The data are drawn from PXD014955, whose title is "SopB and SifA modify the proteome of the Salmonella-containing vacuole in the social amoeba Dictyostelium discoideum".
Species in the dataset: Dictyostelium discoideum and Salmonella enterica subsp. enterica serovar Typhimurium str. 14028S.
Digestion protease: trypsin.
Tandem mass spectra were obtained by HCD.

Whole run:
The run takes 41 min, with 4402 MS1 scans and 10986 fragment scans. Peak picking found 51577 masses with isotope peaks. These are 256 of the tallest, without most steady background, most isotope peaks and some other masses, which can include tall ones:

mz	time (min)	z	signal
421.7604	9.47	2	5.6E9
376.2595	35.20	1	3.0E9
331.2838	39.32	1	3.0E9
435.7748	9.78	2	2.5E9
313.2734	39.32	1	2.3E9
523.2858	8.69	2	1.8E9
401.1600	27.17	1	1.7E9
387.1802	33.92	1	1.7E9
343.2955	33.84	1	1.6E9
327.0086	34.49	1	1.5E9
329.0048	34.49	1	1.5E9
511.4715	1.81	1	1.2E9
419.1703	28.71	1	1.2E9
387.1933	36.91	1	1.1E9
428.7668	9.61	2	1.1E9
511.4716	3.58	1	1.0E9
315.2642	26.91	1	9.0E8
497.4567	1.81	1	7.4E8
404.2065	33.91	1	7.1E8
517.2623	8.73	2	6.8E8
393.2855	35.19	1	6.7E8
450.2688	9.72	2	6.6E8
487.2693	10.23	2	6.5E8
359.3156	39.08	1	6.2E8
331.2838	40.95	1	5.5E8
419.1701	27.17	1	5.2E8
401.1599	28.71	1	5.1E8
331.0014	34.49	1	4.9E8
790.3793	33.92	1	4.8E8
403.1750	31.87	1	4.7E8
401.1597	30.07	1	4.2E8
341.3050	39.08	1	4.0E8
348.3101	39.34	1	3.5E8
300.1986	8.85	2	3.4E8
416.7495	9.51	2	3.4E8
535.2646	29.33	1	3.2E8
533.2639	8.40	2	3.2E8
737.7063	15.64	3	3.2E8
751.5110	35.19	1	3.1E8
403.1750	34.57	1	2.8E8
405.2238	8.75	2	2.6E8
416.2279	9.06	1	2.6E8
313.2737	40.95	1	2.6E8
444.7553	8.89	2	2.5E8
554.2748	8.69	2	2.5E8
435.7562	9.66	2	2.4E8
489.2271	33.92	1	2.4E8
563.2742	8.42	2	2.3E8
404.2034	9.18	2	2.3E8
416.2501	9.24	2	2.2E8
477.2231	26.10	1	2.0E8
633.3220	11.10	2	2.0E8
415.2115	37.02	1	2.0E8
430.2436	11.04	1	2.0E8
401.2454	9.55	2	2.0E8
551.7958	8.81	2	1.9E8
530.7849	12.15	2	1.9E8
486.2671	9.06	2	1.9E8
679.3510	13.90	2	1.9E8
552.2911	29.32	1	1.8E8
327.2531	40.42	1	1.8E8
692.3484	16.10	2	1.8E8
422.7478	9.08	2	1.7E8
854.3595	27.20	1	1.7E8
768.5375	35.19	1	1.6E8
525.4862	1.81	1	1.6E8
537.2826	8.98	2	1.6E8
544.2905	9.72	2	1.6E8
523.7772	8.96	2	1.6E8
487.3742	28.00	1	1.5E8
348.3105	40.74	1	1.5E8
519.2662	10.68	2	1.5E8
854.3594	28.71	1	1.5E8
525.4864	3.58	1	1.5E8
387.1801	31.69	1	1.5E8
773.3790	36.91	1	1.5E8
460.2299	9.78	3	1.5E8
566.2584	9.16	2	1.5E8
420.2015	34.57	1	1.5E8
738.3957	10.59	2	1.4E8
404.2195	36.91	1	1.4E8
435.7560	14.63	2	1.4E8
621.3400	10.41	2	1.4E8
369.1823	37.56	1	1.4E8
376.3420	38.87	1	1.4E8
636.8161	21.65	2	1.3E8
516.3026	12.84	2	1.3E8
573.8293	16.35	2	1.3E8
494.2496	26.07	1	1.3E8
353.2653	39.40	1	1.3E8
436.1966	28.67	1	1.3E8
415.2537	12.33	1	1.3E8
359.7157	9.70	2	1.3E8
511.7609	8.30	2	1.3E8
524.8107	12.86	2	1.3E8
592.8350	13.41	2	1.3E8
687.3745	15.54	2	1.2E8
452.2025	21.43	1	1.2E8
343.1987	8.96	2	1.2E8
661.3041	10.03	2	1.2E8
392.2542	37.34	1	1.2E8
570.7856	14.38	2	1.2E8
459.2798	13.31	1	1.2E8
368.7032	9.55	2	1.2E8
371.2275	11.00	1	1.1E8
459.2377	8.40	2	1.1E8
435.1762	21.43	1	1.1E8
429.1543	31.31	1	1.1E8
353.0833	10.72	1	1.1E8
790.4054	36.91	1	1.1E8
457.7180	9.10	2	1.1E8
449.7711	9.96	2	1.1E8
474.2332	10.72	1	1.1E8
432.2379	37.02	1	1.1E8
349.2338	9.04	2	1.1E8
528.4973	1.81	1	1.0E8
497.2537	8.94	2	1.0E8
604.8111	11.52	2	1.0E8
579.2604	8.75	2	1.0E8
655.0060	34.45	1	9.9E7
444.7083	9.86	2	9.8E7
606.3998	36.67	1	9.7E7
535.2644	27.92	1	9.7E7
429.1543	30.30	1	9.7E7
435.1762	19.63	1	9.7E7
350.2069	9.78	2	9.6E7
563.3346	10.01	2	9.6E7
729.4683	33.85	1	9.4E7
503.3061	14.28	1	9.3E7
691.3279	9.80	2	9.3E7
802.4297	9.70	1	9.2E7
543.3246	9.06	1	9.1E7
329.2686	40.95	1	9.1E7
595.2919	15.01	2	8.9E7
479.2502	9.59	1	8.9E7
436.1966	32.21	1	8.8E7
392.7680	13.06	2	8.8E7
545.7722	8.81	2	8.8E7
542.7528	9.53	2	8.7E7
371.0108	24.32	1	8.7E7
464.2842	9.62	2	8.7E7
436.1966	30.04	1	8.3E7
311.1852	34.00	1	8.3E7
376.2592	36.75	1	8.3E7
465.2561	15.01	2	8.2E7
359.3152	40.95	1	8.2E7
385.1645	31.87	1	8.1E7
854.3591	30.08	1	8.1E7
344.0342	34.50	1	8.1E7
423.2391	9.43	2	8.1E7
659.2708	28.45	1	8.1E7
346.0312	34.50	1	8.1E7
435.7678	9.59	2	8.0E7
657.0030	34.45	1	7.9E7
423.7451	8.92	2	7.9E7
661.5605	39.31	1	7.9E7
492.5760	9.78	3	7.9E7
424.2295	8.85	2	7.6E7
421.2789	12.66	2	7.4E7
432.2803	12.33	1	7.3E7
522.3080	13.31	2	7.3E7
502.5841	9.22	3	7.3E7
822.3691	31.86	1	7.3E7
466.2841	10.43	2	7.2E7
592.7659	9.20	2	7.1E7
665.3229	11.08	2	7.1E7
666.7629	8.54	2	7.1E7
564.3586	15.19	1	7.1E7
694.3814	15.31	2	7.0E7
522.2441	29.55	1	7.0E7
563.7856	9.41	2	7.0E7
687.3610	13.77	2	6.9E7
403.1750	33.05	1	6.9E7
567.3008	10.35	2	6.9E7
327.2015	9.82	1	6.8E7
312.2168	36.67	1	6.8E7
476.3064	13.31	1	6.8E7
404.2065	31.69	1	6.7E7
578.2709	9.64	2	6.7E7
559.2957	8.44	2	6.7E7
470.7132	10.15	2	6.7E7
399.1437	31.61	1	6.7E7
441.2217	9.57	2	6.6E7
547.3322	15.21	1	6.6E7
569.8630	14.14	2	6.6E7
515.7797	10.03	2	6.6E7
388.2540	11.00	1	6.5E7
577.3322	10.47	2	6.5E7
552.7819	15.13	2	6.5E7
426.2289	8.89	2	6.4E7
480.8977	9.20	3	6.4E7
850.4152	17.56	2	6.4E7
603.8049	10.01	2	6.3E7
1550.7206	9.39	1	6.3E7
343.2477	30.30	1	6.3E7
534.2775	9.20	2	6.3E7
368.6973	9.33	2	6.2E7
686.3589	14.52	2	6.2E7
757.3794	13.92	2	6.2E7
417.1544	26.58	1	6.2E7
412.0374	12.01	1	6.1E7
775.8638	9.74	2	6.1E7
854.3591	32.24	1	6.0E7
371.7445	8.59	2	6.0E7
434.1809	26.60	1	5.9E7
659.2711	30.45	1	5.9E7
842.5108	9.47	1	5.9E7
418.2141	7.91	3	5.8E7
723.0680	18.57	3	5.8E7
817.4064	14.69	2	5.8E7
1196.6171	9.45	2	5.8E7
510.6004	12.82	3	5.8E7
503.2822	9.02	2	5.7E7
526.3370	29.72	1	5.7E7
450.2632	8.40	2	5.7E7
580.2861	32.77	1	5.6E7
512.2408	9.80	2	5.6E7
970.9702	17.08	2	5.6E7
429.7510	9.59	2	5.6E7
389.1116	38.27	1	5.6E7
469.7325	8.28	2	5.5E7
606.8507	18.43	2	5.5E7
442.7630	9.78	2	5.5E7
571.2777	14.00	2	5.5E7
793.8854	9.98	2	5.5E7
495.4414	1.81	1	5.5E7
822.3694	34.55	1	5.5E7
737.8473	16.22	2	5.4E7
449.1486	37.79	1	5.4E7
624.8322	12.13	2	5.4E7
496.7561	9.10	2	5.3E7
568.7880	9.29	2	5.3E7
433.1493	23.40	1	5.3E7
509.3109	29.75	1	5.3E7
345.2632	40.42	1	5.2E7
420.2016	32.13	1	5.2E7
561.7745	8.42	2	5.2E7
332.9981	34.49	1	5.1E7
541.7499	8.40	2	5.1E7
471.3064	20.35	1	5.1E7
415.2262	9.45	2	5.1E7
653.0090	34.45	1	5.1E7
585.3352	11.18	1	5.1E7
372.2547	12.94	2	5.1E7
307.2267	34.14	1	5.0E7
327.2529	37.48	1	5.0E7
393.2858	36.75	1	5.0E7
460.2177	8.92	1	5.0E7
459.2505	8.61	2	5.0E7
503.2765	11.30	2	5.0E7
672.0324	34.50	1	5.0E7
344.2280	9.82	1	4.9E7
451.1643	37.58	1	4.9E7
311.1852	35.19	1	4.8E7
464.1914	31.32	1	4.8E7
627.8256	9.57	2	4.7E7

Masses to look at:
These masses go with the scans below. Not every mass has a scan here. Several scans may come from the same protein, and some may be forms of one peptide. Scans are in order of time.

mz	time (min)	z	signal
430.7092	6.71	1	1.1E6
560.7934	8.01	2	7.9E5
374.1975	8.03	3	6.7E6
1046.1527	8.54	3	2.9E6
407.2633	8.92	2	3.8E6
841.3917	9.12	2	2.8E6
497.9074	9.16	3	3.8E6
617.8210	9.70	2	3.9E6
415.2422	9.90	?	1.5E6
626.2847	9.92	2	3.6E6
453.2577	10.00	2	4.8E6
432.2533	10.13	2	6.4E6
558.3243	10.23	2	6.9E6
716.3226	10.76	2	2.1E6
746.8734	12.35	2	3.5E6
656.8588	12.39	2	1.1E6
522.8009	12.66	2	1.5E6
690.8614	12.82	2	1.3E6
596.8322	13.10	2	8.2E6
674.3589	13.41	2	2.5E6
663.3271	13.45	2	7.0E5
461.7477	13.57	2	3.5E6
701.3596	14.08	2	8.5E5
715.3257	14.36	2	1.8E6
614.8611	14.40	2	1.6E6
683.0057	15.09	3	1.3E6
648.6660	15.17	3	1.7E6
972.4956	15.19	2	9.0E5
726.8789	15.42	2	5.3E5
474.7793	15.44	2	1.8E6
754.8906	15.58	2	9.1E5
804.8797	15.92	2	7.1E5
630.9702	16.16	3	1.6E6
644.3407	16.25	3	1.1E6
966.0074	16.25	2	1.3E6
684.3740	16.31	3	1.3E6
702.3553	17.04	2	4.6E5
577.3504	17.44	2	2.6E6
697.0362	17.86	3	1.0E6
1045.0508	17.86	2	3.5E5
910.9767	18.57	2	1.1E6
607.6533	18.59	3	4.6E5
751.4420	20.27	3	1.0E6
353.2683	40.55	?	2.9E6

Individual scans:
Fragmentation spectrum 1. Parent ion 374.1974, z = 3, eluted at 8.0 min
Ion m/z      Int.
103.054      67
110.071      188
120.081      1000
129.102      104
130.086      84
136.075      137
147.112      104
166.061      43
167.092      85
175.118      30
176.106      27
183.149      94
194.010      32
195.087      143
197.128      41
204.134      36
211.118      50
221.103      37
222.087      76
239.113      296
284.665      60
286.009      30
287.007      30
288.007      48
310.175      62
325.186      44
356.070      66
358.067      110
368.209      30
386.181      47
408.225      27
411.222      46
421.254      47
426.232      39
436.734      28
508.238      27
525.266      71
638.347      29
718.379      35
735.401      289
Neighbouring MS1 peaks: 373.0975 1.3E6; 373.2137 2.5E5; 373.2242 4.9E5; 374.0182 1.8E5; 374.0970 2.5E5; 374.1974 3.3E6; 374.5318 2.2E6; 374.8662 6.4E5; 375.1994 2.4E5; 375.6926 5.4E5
Match: FTHPINTYK [99%]
Protein: RRM domain-containing protein (DDB_G0275365, Q553T2)
Assigned peaks: 110.071 is immonium H | 120.081 is immonium F | 129.102 is y1-H2O | 130.086 is y1-NH3 | 136.075 is immonium Y | 147.112 is y1 | 211.118 is internal-TH-CO | 221.103 is internal-TH-H2O | 239.113 is internal-TH | 310.175 is y2 | 325.186 is internal-PIN | 386.181 is b3 | 411.222 is y3 | 426.232 is internal-PINT | 436.734 is y7^2+ | 508.238 is y4-NH3 | 525.266 is y4 | 638.347 is y5 | 718.379 is y6-NH3 | 735.401 is y6

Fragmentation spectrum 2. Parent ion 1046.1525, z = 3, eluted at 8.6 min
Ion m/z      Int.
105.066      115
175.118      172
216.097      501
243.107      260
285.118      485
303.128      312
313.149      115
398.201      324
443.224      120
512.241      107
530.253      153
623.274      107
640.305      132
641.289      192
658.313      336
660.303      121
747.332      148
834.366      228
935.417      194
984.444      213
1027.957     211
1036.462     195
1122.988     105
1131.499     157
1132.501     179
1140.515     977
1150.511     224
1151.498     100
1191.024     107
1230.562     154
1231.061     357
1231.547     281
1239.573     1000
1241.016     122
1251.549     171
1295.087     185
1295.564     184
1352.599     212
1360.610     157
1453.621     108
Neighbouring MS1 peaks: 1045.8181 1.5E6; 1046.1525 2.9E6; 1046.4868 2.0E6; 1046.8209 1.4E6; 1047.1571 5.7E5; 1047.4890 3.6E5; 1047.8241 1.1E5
Match: SQSINQPTPQSPTNTTTTTNTTSSSSSSHR via the M+1 peak [99%]
Protein: RRM domain-containing protein (DDB_G0275365, Q553T2)
Assigned peaks: 175.118 is y1 | 216.097 is b2 | 243.107 is internal-NQ | 285.118 is b3-H2O | 303.128 is b3 | 313.149 is internal-PQS | 398.201 is b4-H2O | 443.224 is internal-QSIN | 512.241 is b5-H2O | 530.253 is b5 | 640.305 is b6-H2O | 641.289 is b6-NH3 | 658.313 is b6 | 660.303 is y6 | 747.332 is y7 | 834.366 is y8 | 935.417 is y9 | 984.444 is y19^2+ | 1027.957 is y20^2+ | 1036.462 is y10 | 1132.501 is y11-H2O | 1140.515 is y22^2+ | 1150.511 is y11 | 1230.562 is y24-H2O^2+ | 1231.061 is y24-NH3^2+ | 1239.573 is y24^2+ | 1251.549 is y12 | 1295.087 is y25-NH3^2+ | 1352.599 is y13 | 1360.610 is y26^2+

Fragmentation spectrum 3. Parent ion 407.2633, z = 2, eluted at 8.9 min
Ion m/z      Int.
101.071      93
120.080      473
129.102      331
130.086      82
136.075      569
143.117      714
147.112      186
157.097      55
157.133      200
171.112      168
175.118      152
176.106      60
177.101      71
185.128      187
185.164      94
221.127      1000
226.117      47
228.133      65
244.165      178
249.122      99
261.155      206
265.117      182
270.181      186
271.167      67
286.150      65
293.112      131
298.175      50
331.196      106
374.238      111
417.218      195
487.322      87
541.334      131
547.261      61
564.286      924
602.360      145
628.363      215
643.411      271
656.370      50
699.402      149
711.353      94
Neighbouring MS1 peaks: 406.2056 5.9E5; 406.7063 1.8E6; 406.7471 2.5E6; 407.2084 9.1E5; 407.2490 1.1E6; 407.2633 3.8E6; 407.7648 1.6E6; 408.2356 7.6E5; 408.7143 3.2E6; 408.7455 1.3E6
Match: AVGVIINK [99%]
Protein: Large ribosomal subunit protein eL21 (rpl21, Q54X53)
Assigned peaks: 129.102 is y1-H2O | 130.086 is y1-NH3 | 143.117 is a2 | 147.112 is y1 | 171.112 is b2 | 228.133 is b3 | 244.165 is y4^2+ | 261.155 is y2 | 270.181 is internal-GVI | 374.238 is y3 | 487.322 is y4 | 643.411 is y6

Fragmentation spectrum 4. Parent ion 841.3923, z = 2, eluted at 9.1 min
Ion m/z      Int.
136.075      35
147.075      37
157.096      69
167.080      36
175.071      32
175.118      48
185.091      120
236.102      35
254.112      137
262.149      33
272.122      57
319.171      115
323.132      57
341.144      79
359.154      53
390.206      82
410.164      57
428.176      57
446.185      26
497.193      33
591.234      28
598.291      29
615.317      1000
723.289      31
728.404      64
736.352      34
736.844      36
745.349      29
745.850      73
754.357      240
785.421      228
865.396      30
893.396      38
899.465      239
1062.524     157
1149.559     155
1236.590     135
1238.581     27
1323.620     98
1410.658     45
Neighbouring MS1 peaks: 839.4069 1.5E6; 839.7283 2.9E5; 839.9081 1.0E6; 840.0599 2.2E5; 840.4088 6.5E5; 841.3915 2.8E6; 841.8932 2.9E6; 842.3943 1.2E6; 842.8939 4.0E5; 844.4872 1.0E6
Match: SSPSSSSYNGLPQAGSR [99%]
Protein: RRM domain-containing protein (DDB_G0275365, Q553T2)
Assigned peaks: 136.075 is immonium Y | 147.075 is a2 | 157.096 is internal-SP-CO | 167.080 is internal-SP-H2O | 175.071 is b2 | 175.118 is y1 | 185.091 is internal-SP | 254.112 is b3-H2O | 262.149 is y2 | 272.122 is b3 | 319.171 is y3 | 341.144 is b4-H2O | 359.154 is b4 | 390.206 is y4 | 428.176 is b5-H2O | 446.185 is b5 | 598.291 is y6-NH3 | 615.317 is y6 | 728.404 is y7 | 745.349 is y15-H2O^2+ | 754.357 is y15^2+ | 785.421 is y8 | 899.465 is y9 | 1062.524 is y10 | 1149.559 is y11 | 1236.590 is y12 | 1323.620 is y13 | 1410.658 is y14

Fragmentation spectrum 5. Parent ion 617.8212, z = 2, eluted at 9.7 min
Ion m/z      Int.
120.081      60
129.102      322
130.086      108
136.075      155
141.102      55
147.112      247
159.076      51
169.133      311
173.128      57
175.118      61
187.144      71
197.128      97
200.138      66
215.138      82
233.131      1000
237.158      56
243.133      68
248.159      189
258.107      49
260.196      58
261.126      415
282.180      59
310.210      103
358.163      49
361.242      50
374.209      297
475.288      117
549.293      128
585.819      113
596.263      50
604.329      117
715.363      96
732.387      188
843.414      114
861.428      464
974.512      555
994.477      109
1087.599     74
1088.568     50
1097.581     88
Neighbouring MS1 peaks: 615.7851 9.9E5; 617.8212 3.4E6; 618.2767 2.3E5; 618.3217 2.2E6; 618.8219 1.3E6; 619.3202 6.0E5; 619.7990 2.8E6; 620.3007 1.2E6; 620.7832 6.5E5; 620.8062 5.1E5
Match: M(+15.99)LLEQENITK [99%]
Protein: Thiamine pyrophosphate-binding enzyme family protein (ilvB, B0G117)
Assigned peaks: 129.102 is y1-H2O | 130.086 is y1-NH3 | 147.112 is y1 | 187.144 is internal-IT-CO | 197.128 is b2-CH4SO | 215.138 is internal-IT | 233.131 is a2 | 243.133 is internal-LE | 248.159 is y2 | 258.107 is internal-EQ | 261.126 is b2 | 310.210 is b3-CH4SO | 361.242 is y3 | 374.209 is b3 | 475.288 is y4 | 585.819 is prec-CH4SO^2+ | 604.329 is y5 | 715.363 is y6-NH3 | 732.387 is y6 | 843.414 is y7-H2O | 861.428 is y7 | 974.512 is y8 | 1087.599 is y9

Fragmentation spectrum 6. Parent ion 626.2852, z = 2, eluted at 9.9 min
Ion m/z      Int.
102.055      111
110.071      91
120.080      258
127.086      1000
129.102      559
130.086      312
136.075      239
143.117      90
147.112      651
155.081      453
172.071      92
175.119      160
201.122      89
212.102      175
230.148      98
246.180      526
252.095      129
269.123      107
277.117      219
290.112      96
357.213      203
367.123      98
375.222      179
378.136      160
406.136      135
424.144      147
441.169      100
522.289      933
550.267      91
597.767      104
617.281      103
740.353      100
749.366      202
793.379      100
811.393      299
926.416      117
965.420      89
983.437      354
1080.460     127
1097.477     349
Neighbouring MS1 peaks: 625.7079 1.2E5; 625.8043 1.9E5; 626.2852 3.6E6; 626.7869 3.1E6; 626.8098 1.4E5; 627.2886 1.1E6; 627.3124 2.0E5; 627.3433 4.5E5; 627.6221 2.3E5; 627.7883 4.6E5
Match: no reliable match

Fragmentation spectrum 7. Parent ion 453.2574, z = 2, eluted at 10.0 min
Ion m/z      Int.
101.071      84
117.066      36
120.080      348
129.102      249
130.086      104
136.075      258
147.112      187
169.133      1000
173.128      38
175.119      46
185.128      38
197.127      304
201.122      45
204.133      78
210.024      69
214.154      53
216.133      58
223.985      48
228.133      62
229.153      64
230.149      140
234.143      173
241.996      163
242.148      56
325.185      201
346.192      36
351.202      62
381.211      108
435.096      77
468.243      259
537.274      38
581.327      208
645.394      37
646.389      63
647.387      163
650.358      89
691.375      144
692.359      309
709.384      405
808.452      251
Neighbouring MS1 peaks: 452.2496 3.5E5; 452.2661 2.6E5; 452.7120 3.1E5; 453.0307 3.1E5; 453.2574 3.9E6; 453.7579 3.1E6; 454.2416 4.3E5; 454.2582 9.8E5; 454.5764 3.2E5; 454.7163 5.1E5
Match: PVQISFSK [99%]
Protein: RRM domain-containing protein (DDB_G0275365, Q553T2)
Assigned peaks: 101.071 is immonium Q | 120.080 is immonium F | 129.102 is y1-H2O | 130.086 is y1-NH3 | 147.112 is y1 | 169.133 is a2 | 173.128 is internal-IS-CO | 197.127 is b2 | 201.122 is internal-IS | 214.154 is internal-QI-CO | 216.133 is y2-H2O | 228.133 is internal-VQ | 234.143 is y2 | 242.148 is internal-QI | 325.185 is b3 | 346.192 is y6-H2O^2+ | 381.211 is y3 | 468.243 is y4 | 581.327 is y5 | 691.375 is y6-H2O | 692.359 is y6-NH3 | 709.384 is y6 | 808.452 is y7

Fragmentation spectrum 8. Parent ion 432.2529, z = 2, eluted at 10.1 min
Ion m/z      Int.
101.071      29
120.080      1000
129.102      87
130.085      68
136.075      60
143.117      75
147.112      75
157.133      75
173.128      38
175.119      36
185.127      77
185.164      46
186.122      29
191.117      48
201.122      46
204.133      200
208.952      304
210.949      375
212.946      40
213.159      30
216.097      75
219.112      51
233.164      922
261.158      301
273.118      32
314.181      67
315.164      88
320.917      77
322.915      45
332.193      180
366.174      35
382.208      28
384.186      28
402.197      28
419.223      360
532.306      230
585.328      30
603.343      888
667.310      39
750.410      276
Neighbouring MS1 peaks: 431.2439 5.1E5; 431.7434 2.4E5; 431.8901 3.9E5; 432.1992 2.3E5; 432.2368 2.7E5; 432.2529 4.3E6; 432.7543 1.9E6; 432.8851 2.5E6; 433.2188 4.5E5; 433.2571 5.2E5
Match: LFALSQGK [99%]
Protein: NADPH oxidoreductase A (redA, Q54B10)
Assigned peaks: 101.071 is immonium Q | 120.080 is immonium F | 129.102 is y1-H2O | 130.085 is y1-NH3 | 147.112 is y1 | 157.133 is internal-AL-CO | 173.128 is internal-LS-CO | 185.127 is internal-AL | 186.122 is y2-H2O | 191.117 is internal-FA-CO | 201.122 is internal-LS | 204.133 is y2 | 216.097 is internal-SQ | 219.112 is internal-FA | 233.164 is a2 | 261.158 is b2 | 273.118 is internal-SQG | 314.181 is b3-H2O | 315.164 is y3-NH3 | 332.193 is b3 | 402.197 is y4-NH3 | 419.223 is y4 | 532.306 is b5 | 585.328 is y6-H2O | 603.343 is y6 | 750.410 is y7

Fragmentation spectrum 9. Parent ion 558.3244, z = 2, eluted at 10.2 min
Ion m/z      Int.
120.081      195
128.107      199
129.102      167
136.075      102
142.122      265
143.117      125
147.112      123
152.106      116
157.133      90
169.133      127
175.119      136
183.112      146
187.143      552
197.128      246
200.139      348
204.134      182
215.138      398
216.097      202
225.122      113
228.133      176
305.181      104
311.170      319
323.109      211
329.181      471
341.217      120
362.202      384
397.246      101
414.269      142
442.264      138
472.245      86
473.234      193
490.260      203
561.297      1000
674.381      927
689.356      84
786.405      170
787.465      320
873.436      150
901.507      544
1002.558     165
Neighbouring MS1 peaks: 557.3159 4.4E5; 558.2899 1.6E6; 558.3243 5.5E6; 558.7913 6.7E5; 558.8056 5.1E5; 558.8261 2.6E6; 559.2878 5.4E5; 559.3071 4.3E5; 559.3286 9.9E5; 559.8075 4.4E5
Match: LTNLLAQGTGK [99%]
Protein: NADPH oxidoreductase A (redA, Q54B10)
Assigned peaks: 129.102 is y1-H2O | 147.112 is y1 | 187.143 is a2 | 197.128 is b2-H2O | 200.139 is internal-NL-CO | 204.134 is y2 | 215.138 is b2 | 216.097 is internal-TN | 228.133 is internal-NL | 305.181 is y3 | 311.170 is b3-H2O | 329.181 is b3 | 341.217 is internal-NLL | 362.202 is y4 | 414.269 is a4 | 442.264 is b4 | 472.245 is y5-H2O | 473.234 is y5-NH3 | 490.260 is y5 | 561.297 is y6 | 674.381 is y7 | 787.465 is y8 | 901.507 is y9 | 1002.558 is y10

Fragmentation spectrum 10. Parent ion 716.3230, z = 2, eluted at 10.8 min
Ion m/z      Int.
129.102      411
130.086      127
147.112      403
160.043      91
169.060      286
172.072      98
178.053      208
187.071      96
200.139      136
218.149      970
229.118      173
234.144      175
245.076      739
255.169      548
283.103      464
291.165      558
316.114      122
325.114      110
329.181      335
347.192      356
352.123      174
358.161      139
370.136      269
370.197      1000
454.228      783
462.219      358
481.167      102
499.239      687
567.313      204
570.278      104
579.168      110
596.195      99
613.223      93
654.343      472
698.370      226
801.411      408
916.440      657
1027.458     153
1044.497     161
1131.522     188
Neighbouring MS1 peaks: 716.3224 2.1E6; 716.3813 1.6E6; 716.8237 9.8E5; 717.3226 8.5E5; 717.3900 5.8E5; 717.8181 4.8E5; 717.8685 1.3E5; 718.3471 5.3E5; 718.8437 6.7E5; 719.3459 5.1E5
Match: EGNSQDFSIYGSK [99%]
Protein: L-type lectin-like domain-containing protein (DDB_G0271968, Q8T2J5)
Assigned peaks: 129.102 is y1-H2O | 130.086 is y1-NH3 | 147.112 is y1 | 169.060 is b2-H2O | 172.072 is internal-GN | 187.071 is b2 | 234.144 is y2 | 283.103 is b3-H2O | 291.165 is y3 | 370.136 is b4-H2O | 454.228 is y4 | 567.313 is y5 | 613.223 is b6-H2O | 654.343 is y6 | 801.411 is y7 | 916.440 is y8 | 1044.497 is y9 | 1131.522 is y10

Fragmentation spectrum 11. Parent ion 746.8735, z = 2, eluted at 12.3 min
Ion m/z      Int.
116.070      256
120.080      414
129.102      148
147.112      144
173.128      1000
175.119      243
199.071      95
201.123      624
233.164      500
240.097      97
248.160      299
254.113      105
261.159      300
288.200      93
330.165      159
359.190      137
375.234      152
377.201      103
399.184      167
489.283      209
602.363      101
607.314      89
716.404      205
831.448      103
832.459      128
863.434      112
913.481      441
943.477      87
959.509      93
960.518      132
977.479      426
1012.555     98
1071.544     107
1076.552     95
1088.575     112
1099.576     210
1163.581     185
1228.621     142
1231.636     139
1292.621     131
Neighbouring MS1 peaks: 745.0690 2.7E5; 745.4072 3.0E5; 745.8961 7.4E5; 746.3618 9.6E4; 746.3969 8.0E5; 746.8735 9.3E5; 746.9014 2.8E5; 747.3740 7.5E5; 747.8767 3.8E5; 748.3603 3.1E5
Match: SIESVNM(+15.99)NLNSLR [99%]
Protein: L-type lectin-like domain-containing protein (DDB_G0271968, Q8T2J5)
Assigned peaks: 173.128 is a2 | 175.119 is y1 | 201.123 is b2 | 288.200 is y2 | 330.165 is b3 | 375.234 is y3 | 399.184 is b4-H2O | 489.283 is y4 | 602.363 is y5 | 716.404 is y6 | 863.434 is y7 | 913.481 is y8-CH4SO | 977.479 is y8 | 1012.555 is y9-CH4SO | 1076.552 is y9 | 1099.576 is y10-CH4SO | 1163.581 is y10 | 1228.621 is y11-CH4SO | 1292.621 is y11

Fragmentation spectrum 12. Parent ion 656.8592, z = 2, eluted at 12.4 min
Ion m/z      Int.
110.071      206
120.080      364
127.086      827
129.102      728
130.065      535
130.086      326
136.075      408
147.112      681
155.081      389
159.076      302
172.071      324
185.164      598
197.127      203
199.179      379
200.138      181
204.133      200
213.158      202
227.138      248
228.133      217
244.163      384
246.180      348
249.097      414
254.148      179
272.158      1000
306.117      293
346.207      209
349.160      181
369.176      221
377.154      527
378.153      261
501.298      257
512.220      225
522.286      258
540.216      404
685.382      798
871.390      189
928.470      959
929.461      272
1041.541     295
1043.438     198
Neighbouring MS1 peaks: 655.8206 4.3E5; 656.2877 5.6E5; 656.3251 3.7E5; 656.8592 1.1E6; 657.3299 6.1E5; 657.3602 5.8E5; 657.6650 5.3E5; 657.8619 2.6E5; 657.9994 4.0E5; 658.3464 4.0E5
Match: SALINEPELAGAK [99%]
Protein: Pyridoxal phosphate-dependent decarboxylase family protein (DDB_G0270726, Q55CE1)
Assigned peaks: 129.102 is y1-H2O | 130.086 is y1-NH3 | 147.112 is y1 | 159.076 is b2 | 200.138 is y2-H2O | 244.163 is a3 | 254.148 is b3-H2O | 272.158 is b3 | 346.207 is y4 | 685.382 is y7 | 928.470 is y9 | 1041.541 is y10

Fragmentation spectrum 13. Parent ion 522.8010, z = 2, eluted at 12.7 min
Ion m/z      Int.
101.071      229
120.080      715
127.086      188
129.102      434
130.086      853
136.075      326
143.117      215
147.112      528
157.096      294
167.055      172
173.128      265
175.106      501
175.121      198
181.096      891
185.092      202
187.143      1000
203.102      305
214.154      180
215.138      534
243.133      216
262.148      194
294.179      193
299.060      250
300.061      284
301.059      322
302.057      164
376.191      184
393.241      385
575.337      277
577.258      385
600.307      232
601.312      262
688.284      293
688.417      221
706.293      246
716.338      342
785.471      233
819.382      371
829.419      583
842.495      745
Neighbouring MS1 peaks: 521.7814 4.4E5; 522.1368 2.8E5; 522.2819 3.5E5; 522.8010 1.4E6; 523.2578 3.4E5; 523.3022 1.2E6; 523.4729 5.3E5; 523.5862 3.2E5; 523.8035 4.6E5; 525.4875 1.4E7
Match: TTGPLTDLVK [99%]
Protein: Cycloartenol synthase (cas1, Q55D85)
Assigned peaks: 129.102 is y1-H2O | 130.086 is y1-NH3 | 147.112 is y1 | 175.106 is a2 | 185.092 is b2-H2O | 203.102 is b2 | 393.241 is y7^2+ | 575.337 is y5 | 688.417 is y6 | 785.471 is y7 | 842.495 is y8

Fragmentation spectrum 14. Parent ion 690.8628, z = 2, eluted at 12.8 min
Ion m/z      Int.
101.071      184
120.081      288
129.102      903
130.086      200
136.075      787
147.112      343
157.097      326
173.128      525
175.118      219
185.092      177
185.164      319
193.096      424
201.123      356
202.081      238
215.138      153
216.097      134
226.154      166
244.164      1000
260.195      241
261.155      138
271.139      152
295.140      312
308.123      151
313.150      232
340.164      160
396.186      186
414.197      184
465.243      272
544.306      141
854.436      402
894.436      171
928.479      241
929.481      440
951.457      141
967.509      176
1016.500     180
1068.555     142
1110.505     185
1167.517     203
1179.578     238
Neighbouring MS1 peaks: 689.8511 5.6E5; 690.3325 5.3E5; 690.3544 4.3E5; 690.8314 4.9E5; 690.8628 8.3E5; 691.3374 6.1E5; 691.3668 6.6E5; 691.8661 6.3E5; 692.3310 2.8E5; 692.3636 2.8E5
Match: PSQTLYFSNVPK [99%]
Protein: RRM domain-containing protein (DDB_G0275365, Q553T2)
Assigned peaks: 101.071 is immonium Q | 120.081 is immonium F | 129.102 is y1-H2O | 130.086 is y1-NH3 | 136.075 is immonium Y | 147.112 is y1 | 157.097 is a2 | 185.092 is b2 | 202.081 is internal-SN | 215.138 is internal-TL | 216.097 is internal-SQ | 226.154 is y2-H2O | 244.164 is y2 | 295.140 is b3-H2O | 313.150 is b3 | 396.186 is b4-H2O | 414.197 is b4 | 544.306 is y5 | 854.436 is y7 | 967.509 is y8

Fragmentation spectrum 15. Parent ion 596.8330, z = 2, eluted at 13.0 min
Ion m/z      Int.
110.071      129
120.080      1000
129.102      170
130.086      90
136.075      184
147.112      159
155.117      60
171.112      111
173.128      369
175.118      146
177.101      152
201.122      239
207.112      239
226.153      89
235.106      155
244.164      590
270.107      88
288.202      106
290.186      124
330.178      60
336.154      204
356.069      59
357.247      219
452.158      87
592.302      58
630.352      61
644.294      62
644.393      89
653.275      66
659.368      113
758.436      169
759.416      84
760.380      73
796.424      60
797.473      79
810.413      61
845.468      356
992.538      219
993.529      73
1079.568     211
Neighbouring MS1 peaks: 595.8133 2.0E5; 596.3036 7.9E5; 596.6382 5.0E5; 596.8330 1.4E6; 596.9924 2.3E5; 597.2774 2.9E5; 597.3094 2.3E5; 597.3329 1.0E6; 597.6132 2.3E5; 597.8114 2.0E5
Match: LSFSNSTVLPK [99%]
Protein: RRM domain-containing protein (DDB_G0275365, Q553T2)
Assigned peaks: 120.080 is immonium F | 129.102 is y1-H2O | 130.086 is y1-NH3 | 147.112 is y1 | 173.128 is a2 | 201.122 is b2 | 207.112 is internal-SF-CO | 226.153 is y2-H2O | 235.106 is internal-SF | 244.164 is y2 | 330.178 is b3-H2O | 357.247 is y3 | 644.393 is y6 | 758.436 is y7 | 845.468 is y8 | 992.538 is y9 | 1079.568 is y10

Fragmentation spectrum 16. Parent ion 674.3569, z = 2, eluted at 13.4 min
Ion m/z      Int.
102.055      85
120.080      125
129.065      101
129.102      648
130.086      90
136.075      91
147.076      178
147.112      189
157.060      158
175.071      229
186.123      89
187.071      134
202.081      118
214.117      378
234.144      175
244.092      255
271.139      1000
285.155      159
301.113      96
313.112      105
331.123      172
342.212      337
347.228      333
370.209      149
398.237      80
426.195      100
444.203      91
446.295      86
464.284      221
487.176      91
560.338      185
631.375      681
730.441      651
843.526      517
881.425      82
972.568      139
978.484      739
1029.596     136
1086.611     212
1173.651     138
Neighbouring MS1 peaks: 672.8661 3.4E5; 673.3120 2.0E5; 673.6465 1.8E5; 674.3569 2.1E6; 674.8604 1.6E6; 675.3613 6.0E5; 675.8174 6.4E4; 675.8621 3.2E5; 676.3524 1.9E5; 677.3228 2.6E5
Match: SSSGGELVANVLSK [99%]
Protein: Thiamine pyrophosphate-binding enzyme family protein (ilvB, B0G117)
Assigned peaks: 102.055 is immonium E | 129.102 is y1-H2O | 130.086 is y1-NH3 | 147.076 is a2 | 147.112 is y1 | 157.060 is b2-H2O | 175.071 is b2 | 186.123 is internal-NV-CO | 187.071 is internal-GE | 202.081 is internal-SGG | 214.117 is internal-NV | 234.144 is y2 | 244.092 is b3-H2O | 285.155 is internal-VAN | 301.113 is b4-H2O | 331.123 is internal-SGGE | 347.228 is y3 | 398.237 is internal-LVAN | 446.295 is y4 | 487.176 is b6-H2O | 560.338 is y5 | 631.375 is y6 | 730.441 is y7 | 843.526 is y8 | 972.568 is y9 | 1029.596 is y10 | 1086.611 is y11 | 1173.651 is y12

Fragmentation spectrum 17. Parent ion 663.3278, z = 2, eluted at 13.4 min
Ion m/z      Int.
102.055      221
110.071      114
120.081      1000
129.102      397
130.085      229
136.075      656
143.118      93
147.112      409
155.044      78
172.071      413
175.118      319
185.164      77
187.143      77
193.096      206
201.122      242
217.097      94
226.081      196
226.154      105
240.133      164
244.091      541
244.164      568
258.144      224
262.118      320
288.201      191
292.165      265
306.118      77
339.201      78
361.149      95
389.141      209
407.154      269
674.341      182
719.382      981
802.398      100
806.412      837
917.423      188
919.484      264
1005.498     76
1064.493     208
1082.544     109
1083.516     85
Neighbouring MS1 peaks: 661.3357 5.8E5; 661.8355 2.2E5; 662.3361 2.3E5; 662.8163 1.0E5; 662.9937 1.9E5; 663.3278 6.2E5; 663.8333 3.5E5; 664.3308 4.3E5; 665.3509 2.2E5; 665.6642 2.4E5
Match: ENYLSPYGNLR [95%]
Protein: RRM domain-containing protein (DDB_G0292458, Q54D65)
Assigned peaks: 102.055 is a1 | 136.075 is immonium Y | 172.071 is internal-GN | 175.118 is y1 | 201.122 is internal-LS | 226.081 is b2-H2O | 244.091 is b2 | 288.201 is y2 | 389.141 is b3-H2O | 407.154 is b3 | 719.382 is y6 | 806.412 is y7 | 919.484 is y8 | 1082.544 is y9

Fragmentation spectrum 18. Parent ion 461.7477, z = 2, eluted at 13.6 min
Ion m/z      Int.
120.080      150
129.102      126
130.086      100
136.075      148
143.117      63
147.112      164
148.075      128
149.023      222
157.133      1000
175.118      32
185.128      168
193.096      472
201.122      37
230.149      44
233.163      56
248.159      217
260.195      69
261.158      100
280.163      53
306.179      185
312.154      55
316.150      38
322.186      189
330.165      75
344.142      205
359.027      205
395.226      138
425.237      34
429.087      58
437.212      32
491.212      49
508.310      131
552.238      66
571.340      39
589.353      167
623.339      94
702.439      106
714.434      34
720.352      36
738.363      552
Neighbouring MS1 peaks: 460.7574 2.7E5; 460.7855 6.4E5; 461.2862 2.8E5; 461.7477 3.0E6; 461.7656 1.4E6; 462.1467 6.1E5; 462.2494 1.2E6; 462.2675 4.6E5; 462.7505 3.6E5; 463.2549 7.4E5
Match: AIDDLFTK [99%]
Protein: Asparagine--tRNA ligase, cytoplasmic (asnS1, Q554D9)
Assigned peaks: 120.080 is immonium F | 129.102 is y1-H2O | 130.086 is y1-NH3 | 147.112 is y1 | 157.133 is a2 | 185.128 is b2 | 230.149 is y2-H2O | 233.163 is internal-LF-CO | 248.159 is y2 | 261.158 is internal-LF | 344.142 is internal-IDD | 395.226 is y3 | 491.212 is internal-DDLF | 508.310 is y4 | 623.339 is y5 | 720.352 is y6-H2O | 738.363 is y6

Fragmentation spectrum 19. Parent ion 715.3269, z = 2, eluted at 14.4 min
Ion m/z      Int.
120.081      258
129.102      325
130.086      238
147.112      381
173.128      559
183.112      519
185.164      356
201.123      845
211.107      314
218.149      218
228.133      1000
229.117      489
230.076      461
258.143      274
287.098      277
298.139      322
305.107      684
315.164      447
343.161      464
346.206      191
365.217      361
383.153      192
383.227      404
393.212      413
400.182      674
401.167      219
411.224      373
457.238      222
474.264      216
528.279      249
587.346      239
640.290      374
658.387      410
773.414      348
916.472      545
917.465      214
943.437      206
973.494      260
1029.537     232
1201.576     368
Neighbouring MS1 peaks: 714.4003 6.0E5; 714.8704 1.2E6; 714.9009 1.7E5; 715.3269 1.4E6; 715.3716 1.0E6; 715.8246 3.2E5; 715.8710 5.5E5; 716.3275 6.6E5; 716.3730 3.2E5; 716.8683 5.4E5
Match: LDEEDSNVSFFK [90%]
Protein: Protein SEY1 homolog (DDB_0206311, Q54W90)
Assigned peaks: 120.081 is immonium F | 129.102 is y1-H2O | 130.086 is y1-NH3 | 147.112 is y1 | 201.123 is a2 | 211.107 is b2-H2O | 229.117 is b2 | 528.279 is y4 | 943.437 is y8

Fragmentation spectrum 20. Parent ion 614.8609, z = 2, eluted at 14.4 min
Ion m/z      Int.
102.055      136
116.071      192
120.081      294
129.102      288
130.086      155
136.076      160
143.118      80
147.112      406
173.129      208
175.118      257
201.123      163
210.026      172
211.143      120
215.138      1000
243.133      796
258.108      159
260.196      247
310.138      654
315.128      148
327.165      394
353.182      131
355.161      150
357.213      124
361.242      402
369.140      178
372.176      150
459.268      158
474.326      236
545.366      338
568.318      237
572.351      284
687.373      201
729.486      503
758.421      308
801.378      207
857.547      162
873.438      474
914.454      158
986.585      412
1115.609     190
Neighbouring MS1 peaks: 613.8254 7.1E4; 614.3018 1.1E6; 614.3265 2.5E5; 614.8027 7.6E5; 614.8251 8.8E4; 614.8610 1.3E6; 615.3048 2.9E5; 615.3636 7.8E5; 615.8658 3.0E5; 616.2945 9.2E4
Match: IEEQLAAITLK [99%]
Protein: Asparagine--tRNA ligase, cytoplasmic (asnS1, Q554D9)
Assigned peaks: 102.055 is immonium E | 129.102 is y1-H2O | 130.086 is y1-NH3 | 147.112 is y1 | 215.138 is a2 | 243.133 is b2 | 258.108 is internal-EQ | 260.196 is y2 | 357.213 is internal-AAIT | 361.242 is y3 | 372.176 is b3 | 474.326 is y4 | 545.366 is y5 | 729.486 is y7 | 857.547 is y8 | 986.585 is y9

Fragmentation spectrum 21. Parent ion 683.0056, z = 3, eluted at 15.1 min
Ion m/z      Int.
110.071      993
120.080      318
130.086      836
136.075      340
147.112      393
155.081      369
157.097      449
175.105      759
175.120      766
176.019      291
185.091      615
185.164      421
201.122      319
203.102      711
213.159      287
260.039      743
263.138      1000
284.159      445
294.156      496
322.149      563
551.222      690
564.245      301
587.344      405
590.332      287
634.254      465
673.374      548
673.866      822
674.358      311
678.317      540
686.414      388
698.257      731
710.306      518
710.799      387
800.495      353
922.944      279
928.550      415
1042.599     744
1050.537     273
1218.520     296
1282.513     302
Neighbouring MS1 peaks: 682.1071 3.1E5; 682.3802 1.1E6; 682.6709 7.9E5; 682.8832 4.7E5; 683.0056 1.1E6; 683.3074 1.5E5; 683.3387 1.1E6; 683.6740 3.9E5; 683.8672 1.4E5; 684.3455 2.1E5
Match: TTVLLVHGLDEAVM(+15.99)TC(+57.02)DR via the M+1 peak [90%]
Protein: RRM domain-containing protein (DDB_G0275365, Q553T2)
Assigned peaks: 110.071 is immonium H | 175.105 is a2 | 175.120 is y1 | 185.091 is b2-H2O | 203.102 is b2 | 284.159 is b3-H2O | 294.156 is internal-VHG | 551.222 is y4 | 698.257 is y5 | 710.306 is y12^2+

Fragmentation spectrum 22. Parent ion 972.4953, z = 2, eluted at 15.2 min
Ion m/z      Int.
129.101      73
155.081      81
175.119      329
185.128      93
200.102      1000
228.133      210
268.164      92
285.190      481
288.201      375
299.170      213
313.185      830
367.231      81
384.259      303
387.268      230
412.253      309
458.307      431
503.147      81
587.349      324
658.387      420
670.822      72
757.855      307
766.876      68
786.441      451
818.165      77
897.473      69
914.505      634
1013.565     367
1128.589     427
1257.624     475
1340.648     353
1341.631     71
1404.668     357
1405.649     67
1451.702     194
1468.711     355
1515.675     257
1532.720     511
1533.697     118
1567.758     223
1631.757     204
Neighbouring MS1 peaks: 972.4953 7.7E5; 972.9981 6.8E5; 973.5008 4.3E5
Match: GAALVQM(+15.99)EDVQQAEAVIR [99%]
Protein: RRM domain-containing protein (DDB_G0275365, Q553T2)
Assigned peaks: 175.119 is y1 | 185.128 is internal-AL | 200.102 is b3 | 228.133 is internal-VQ | 285.190 is a4 | 288.201 is y2 | 313.185 is b4 | 384.259 is a5 | 387.268 is y3 | 412.253 is b5 | 458.307 is y4 | 587.349 is y5 | 658.387 is y6 | 757.855 is y13-H2O^2+ | 766.876 is y13^2+ | 786.441 is y7 | 897.473 is y8-NH3 | 914.505 is y8 | 1013.565 is y9 | 1128.589 is y10 | 1257.624 is y11 | 1404.668 is y12 | 1515.675 is y13-NH3 | 1532.720 is y13

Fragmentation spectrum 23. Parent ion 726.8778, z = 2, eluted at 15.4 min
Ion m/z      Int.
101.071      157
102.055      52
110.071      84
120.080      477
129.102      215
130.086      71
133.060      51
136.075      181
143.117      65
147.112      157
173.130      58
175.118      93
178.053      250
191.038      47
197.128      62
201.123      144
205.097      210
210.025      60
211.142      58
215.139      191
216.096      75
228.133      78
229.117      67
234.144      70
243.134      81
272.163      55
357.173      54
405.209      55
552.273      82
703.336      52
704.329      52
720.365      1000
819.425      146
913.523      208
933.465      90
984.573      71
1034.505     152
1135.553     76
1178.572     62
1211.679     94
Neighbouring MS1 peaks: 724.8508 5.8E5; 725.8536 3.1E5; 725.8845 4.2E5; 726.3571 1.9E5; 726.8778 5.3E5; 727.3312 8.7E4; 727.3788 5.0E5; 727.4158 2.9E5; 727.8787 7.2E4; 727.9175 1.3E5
Match: FGLTTNVPAFGSNK [99%]
Protein: Pyridoxal phosphate-dependent decarboxylase family protein (DDB_G0270726, Q55CE1)
Assigned peaks: 120.080 is immonium F | 129.102 is y1-H2O | 130.086 is y1-NH3 | 147.112 is y1 | 197.128 is internal-VP | 205.097 is b2 | 215.139 is internal-LT | 216.096 is internal-TN | 405.209 is y4 | 552.273 is y5 | 703.336 is y7-NH3 | 720.365 is y7 | 819.425 is y8 | 933.465 is y9 | 1034.505 is y10 | 1135.553 is y11

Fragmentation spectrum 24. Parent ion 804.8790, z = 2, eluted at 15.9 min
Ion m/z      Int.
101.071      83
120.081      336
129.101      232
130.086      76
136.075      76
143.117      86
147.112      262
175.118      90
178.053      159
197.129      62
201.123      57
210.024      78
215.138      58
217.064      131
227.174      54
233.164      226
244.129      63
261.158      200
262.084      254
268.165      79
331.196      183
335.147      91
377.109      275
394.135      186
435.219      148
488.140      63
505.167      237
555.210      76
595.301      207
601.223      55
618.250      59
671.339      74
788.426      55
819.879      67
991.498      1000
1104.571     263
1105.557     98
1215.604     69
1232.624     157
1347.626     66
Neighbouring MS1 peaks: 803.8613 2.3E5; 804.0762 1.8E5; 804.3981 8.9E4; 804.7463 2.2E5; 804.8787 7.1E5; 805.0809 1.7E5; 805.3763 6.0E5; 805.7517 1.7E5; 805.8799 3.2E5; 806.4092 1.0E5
Match: M(+15.99)NDQIGEPIFLC(+57.02)R [99%]
Protein: Asparagine--tRNA ligase, cytoplasmic (asnS1, Q554D9)
Assigned peaks: 101.071 is immonium Q | 120.081 is immonium F | 175.118 is y1 | 233.164 is internal-IF-CO | 261.158 is internal-IF | 262.084 is b2 | 335.147 is y2 | 377.109 is b3 | 488.140 is b4-NH3 | 505.167 is b4 | 595.301 is y4 | 601.223 is b5-NH3 | 618.250 is b5 | 991.498 is y8 | 1104.571 is y9 | 1215.604 is y10-NH3 | 1232.624 is y10

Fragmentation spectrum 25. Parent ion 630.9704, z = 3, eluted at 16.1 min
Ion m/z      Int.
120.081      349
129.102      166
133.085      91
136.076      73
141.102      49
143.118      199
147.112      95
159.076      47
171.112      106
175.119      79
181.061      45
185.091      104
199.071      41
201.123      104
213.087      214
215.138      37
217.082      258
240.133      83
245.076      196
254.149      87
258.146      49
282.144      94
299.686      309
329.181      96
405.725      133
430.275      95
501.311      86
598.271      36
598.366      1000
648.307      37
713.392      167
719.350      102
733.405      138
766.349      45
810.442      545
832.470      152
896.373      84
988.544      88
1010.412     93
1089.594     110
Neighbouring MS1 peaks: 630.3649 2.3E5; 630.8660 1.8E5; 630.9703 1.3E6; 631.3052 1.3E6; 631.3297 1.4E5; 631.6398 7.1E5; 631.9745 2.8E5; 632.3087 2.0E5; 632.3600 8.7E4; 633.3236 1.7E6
Match: DEGDKFGFNAPDPAALAR [99%]
Protein: NADPH oxidoreductase A (redA, Q54B10)
Assigned peaks: 120.081 is immonium F | 175.119 is y1 | 185.091 is internal-PD-CO | 213.087 is internal-PD | 217.082 is a2 | 240.133 is internal-PAA | 245.076 is b2 | 299.686 is y6^2+ | 405.725 is y8^2+ | 430.275 is y4 | 501.311 is y5 | 598.366 is y6 | 713.392 is y7 | 810.442 is y8 | 896.373 is b8 | 1010.412 is b9

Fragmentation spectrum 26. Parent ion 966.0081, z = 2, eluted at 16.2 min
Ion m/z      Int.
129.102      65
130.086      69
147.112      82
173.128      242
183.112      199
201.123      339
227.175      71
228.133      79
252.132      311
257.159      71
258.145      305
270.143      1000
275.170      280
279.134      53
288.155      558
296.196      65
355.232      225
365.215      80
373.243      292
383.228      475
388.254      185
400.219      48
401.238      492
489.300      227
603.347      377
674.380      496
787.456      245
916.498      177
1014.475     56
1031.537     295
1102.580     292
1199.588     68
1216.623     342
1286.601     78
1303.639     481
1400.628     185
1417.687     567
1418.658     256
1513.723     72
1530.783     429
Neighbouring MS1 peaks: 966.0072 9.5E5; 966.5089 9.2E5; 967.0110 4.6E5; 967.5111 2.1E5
Match: ISSILNSNADELANTIQK [99%]
Protein: L-type lectin-like domain-containing protein (DDB_G0271968, Q8T2J5)
Assigned peaks: 129.102 is y1-H2O | 130.086 is y1-NH3 | 147.112 is y1 | 173.128 is a2 | 183.112 is b2-H2O | 201.123 is b2 | 227.175 is internal-IL | 228.133 is internal-LN | 257.159 is y2-H2O | 258.145 is y2-NH3 | 270.143 is b3-H2O | 275.170 is y2 | 288.155 is b3 | 373.243 is a4 | 383.228 is b4-H2O | 388.254 is y3 | 400.219 is internal-LANT | 401.238 is b4 | 489.300 is y4 | 603.347 is y5 | 674.380 is y6 | 787.456 is y7 | 916.498 is y8 | 1031.537 is y9 | 1102.580 is y10 | 1199.588 is y11-NH3 | 1216.623 is y11 | 1286.601 is y12-NH3 | 1303.639 is y12 | 1417.687 is y13 | 1513.723 is y14-NH3 | 1530.783 is y14

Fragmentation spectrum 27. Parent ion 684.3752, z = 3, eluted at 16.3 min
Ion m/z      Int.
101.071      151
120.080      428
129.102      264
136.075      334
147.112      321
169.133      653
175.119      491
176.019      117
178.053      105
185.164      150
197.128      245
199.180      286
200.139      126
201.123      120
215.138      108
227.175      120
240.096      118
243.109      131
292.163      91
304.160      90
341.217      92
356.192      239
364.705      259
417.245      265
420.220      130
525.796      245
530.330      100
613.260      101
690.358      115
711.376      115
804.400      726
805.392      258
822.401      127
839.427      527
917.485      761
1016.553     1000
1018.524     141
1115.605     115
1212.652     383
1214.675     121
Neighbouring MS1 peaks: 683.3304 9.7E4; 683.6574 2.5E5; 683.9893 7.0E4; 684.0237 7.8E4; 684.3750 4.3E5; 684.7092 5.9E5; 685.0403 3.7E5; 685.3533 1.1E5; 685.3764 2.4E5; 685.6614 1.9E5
Match: ILNQNQQPVVINC(+57.02)IIER [99%]
Protein: Thiamine pyrophosphate-binding enzyme family protein (ilvB, B0G117)
Assigned peaks: 101.071 is immonium Q | 169.133 is internal-PV-CO | 175.119 is y1 | 197.128 is internal-PV | 199.180 is a2 | 227.175 is b2 | 243.109 is internal-NQ | 304.160 is y2 | 341.217 is b3 | 356.192 is internal-LNQ | 417.245 is y3 | 530.330 is y4 | 690.358 is y5 | 711.376 is b6 | 804.400 is y6 | 822.401 is b7-NH3 | 839.427 is b7 | 917.485 is y7 | 1016.553 is y8 | 1018.524 is b9-NH3

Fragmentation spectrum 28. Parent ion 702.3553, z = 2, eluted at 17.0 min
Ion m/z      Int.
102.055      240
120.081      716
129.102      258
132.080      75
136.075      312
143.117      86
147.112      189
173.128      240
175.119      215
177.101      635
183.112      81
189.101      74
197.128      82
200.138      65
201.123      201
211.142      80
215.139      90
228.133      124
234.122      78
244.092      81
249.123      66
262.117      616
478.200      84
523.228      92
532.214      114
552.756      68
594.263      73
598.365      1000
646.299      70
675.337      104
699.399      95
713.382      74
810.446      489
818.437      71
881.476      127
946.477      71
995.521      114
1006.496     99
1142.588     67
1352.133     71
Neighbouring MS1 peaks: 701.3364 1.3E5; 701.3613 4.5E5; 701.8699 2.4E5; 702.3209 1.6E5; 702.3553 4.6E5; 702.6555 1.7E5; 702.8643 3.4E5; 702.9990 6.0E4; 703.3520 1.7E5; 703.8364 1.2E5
Relative to scan 25, the neutral mass is about 487.19 Da lighter. The peaks in common include that scan's y1, y6, y7 and y8. Shifted by that mass: scan 25's b9 to 523.228 (b4 here).
Match: (+57.02)-FGFNAPDPAALAR [70%]
Protein: NADPH oxidoreductase A (redA, Q54B10), if the peptide is right
Assigned peaks: 120.081 is immonium F | 175.119 is y1 | 177.101 is a1 | 234.122 is a2 | 262.117 is b2 | 523.228 is b4 | 594.263 is b5 | 598.365 is y6 | 713.382 is y7 | 810.446 is y8 | 881.476 is y9 | 995.521 is y10 | 1142.588 is y11

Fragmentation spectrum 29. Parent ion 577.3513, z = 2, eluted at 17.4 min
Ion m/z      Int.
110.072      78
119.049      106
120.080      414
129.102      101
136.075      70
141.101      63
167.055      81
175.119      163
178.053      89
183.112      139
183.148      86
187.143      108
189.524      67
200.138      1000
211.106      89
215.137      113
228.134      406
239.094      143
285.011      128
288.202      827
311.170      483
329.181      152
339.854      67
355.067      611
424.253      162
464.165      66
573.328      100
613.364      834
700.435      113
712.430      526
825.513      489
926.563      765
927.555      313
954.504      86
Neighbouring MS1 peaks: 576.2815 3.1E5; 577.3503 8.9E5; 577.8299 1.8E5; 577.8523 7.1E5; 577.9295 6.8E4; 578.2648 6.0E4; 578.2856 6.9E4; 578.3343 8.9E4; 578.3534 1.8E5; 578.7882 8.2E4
Match: NLTIVPIDLR [99%]
Protein: NACHT domain-containing protein (DDB_G0293032, Q54CE3)
Assigned peaks: 175.119 is y1 | 187.143 is internal-LT-CO | 200.138 is a2 | 211.106 is b2-NH3 | 215.137 is internal-LT | 228.134 is b2 | 288.202 is y2 | 311.170 is b3-H2O | 329.181 is b3 | 424.253 is b4-H2O | 613.364 is y5 | 712.430 is y6 | 825.513 is y7 | 926.563 is y8

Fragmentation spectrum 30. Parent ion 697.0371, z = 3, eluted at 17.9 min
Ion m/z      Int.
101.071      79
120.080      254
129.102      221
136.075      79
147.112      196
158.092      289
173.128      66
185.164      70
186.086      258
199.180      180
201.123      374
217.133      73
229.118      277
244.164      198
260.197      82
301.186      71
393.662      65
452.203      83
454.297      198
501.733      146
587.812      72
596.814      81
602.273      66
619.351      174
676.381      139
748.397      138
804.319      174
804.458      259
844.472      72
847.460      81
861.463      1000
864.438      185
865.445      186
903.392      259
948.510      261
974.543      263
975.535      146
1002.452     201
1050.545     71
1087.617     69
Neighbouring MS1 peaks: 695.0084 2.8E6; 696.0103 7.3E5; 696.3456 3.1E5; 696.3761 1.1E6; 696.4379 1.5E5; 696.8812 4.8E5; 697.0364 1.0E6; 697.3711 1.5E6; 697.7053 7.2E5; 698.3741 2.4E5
Match: NAQM(+15.99)AQSGVVLIGGATSDLLK [99%]
Protein: Thiamine pyrophosphate-binding enzyme family protein (ilvB, B0G117)
Assigned peaks: 101.071 is immonium Q | 129.102 is y1-H2O | 147.112 is y1 | 158.092 is a2 | 186.086 is b2 | 229.118 is internal-DL | 260.197 is y2 | 676.381 is y6 | 804.319 is b8 | 861.463 is y9 | 903.392 is b9 | 974.543 is y10 | 1002.452 is b10 | 1087.617 is y11
Apparently also in the isolation window: VTPFTVEPISFR (2+, m/z 696.88): 201.123 is b2 | 619.351 is y5 | 748.397 is y6 | 847.460 is y7 | 948.510 is y8

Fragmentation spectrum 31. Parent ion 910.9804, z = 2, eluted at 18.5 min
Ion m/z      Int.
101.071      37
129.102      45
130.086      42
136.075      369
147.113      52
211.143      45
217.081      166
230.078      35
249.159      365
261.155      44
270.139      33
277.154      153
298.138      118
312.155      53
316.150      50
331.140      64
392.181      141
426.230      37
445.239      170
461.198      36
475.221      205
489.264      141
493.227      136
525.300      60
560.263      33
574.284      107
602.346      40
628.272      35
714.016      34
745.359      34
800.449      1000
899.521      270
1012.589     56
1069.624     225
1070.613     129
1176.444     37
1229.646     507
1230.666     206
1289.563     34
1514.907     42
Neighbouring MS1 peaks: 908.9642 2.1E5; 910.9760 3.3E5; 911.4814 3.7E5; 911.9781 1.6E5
Match: YIDTVC(+57.02)GLVPTLGGVEK [99%]
Protein: NADPH oxidoreductase A (redA, Q54B10)
Assigned peaks: 129.102 is y1-H2O | 130.086 is y1-NH3 | 136.075 is immonium Y | 147.113 is y1 | 217.081 is internal-DT | 249.159 is a2 | 277.154 is b2 | 298.138 is internal-DTV-H2O | 316.150 is internal-DTV | 331.140 is internal-C(+57.02)GL | 392.181 is b3 | 426.230 is internal-PTLGG | 475.221 is b4-H2O | 489.264 is y5 | 493.227 is b4 | 525.300 is internal-PTLGGV | 574.284 is b5-H2O | 602.346 is y6 | 800.449 is y8 | 899.521 is y9 | 1012.589 is y10 | 1069.624 is y11 | 1229.646 is y12

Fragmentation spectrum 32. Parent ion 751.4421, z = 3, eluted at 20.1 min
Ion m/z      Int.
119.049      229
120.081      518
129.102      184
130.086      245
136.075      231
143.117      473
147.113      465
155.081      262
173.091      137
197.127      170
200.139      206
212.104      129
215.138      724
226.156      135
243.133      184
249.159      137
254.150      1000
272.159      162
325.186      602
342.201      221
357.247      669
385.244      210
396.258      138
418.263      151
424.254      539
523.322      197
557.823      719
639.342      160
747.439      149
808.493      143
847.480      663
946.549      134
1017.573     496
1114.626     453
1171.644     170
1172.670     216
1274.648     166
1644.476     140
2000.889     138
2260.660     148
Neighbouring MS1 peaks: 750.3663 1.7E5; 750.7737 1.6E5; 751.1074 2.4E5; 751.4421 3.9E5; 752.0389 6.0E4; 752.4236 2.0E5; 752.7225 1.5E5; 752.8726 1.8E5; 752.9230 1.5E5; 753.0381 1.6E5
Match: LTGIPGVAVVTAGPGLTNTITAVK via the M+2 peak [90%]
Protein: Thiamine pyrophosphate-binding enzyme family protein (ilvB, B0G117)
Assigned peaks: 129.102 is y1-H2O | 130.086 is y1-NH3 | 147.113 is y1 | 155.081 is internal-PG | 173.091 is internal-TA | 197.127 is b2-H2O | 215.138 is b2 | 254.150 is b3-H2O | 272.159 is b3 | 325.186 is internal-GIPG | 357.247 is a4 | 385.244 is b4 | 418.263 is y4 | 424.254 is y8^2+ | 523.322 is internal-PGVAVV | 557.823 is y11^2+ | 808.493 is b9 | 847.480 is y8 | 1114.626 is y11

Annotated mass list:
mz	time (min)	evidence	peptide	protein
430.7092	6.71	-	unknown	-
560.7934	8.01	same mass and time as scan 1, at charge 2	FTHPINTYK	RRM domain-containing protein (Q553T2)
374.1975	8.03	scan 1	FTHPINTYK	RRM domain-containing protein (Q553T2)
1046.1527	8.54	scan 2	SQSINQPTPQSPTNTTTTTNTTSSSSSSHR via the M+1 peak	RRM domain-containing protein (Q553T2)
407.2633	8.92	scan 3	AVGVIINK	rpl21
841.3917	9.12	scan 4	SSPSSSSYNGLPQAGSR	RRM domain-containing protein (Q553T2)
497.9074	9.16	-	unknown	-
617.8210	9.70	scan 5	M(+15.99)LLEQENITK	ilvB
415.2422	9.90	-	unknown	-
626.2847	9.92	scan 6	unknown	-
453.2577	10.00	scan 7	PVQISFSK	RRM domain-containing protein (Q553T2)
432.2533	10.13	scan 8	LFALSQGK	redA
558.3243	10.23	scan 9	LTNLLAQGTGK	redA
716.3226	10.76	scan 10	EGNSQDFSIYGSK	L-type lectin-like domain-containing protein (Q8T2J5)
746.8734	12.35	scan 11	SIESVNM(+15.99)NLNSLR	L-type lectin-like domain-containing protein (Q8T2J5)
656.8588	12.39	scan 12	SALINEPELAGAK	Pyridoxal phosphate-dependent decarboxylase family protein (Q55CE1)
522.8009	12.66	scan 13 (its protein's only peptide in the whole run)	TTGPLTDLVK	cas1 (rests on one peptide)
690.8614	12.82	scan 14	PSQTLYFSNVPK	RRM domain-containing protein (Q553T2)
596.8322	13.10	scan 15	LSFSNSTVLPK	RRM domain-containing protein (Q553T2)
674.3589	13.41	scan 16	SSSGGELVANVLSK	ilvB
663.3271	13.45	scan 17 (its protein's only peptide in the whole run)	ENYLSPYGNLR	RRM domain-containing protein (Q54D65) (rests on one peptide)
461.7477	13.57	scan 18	AIDDLFTK	asnS1
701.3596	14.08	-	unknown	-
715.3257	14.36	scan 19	LDEEDSNVSFFK	DDB_0206311
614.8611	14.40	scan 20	IEEQLAAITLK	asnS1
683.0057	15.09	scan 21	TTVLLVHGLDEAVM(+15.99)TC(+57.02)DR via the M+1 peak	RRM domain-containing protein (Q553T2)
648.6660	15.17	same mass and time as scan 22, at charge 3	GAALVQM(+15.99)EDVQQAEAVIR	RRM domain-containing protein (Q553T2)
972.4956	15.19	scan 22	GAALVQM(+15.99)EDVQQAEAVIR	RRM domain-containing protein (Q553T2)
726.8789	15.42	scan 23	FGLTTNVPAFGSNK	Pyridoxal phosphate-dependent decarboxylase family protein (Q55CE1)
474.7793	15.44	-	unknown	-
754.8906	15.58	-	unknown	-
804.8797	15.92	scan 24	M(+15.99)NDQIGEPIFLC(+57.02)R	asnS1
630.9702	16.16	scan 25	DEGDKFGFNAPDPAALAR	redA
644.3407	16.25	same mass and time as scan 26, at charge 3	ISSILNSNADELANTIQK	L-type lectin-like domain-containing protein (Q8T2J5)
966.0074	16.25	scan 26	ISSILNSNADELANTIQK	L-type lectin-like domain-containing protein (Q8T2J5)
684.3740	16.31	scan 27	ILNQNQQPVVINC(+57.02)IIER	ilvB
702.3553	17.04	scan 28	(+57.02)-FGFNAPDPAALAR (uncertain)	redA, if the peptide is right
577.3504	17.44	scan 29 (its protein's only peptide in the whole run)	NLTIVPIDLR	NACHT domain-containing protein (Q54CE3) (rests on one peptide)
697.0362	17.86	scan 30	NAQM(+15.99)AQSGVVLIGGATSDLLK	ilvB
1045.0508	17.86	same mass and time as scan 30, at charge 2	NAQM(+15.99)AQSGVVLIGGATSDLLK	ilvB
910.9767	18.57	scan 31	YIDTVC(+57.02)GLVPTLGGVEK	redA
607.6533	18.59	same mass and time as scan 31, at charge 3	YIDTVC(+57.02)GLVPTLGGVEK	redA
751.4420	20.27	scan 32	LTGIPGVAVVTAGPGLTNTITAVK via the M+2 peak	ilvB
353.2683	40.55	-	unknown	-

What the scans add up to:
- Scans 1, 2, 4, 7, 14, 15, 21 and 22: 8 peptides of RRM domain-containing protein (DDB_G0275365, Q553T2). These scans cover residues 84-138, 371-388, 410-427, 472-480, 485-496 and 630-640 of its 695 residues.
- Scans 5, 16, 27, 30 and 32: 5 peptides of Thiamine pyrophosphate-binding enzyme family protein (ilvB, B0G117). These scans cover residues 1-10, 48-61, 108-152 and 618-634 of its 644 residues.
- Scans 8, 9, 25 and 31: 4 peptides of NADPH oxidoreductase A (redA, Q54B10). These scans cover residues 36-53, 207-223, 236-243 and 367-377 of its 631 residues. Scan 28 may belong here too.
- Scans 10, 11 and 26: 3 peptides of L-type lectin-like domain-containing protein (DDB_G0271968, Q8T2J5). These scans cover residues 121-133, 491-503 and 516-533 of its 569 residues.
- Scans 12 and 23: 2 peptides of Pyridoxal phosphate-dependent decarboxylase family protein (DDB_G0270726, Q55CE1). These scans cover residues 221-233 and 693-706 of its 759 residues.
- Scans 18, 20 and 24: 3 peptides of Asparagine--tRNA ligase, cytoplasmic (asnS1, Q554D9). These scans cover residues 122-129, 197-207 and 532-544 of its 653 residues.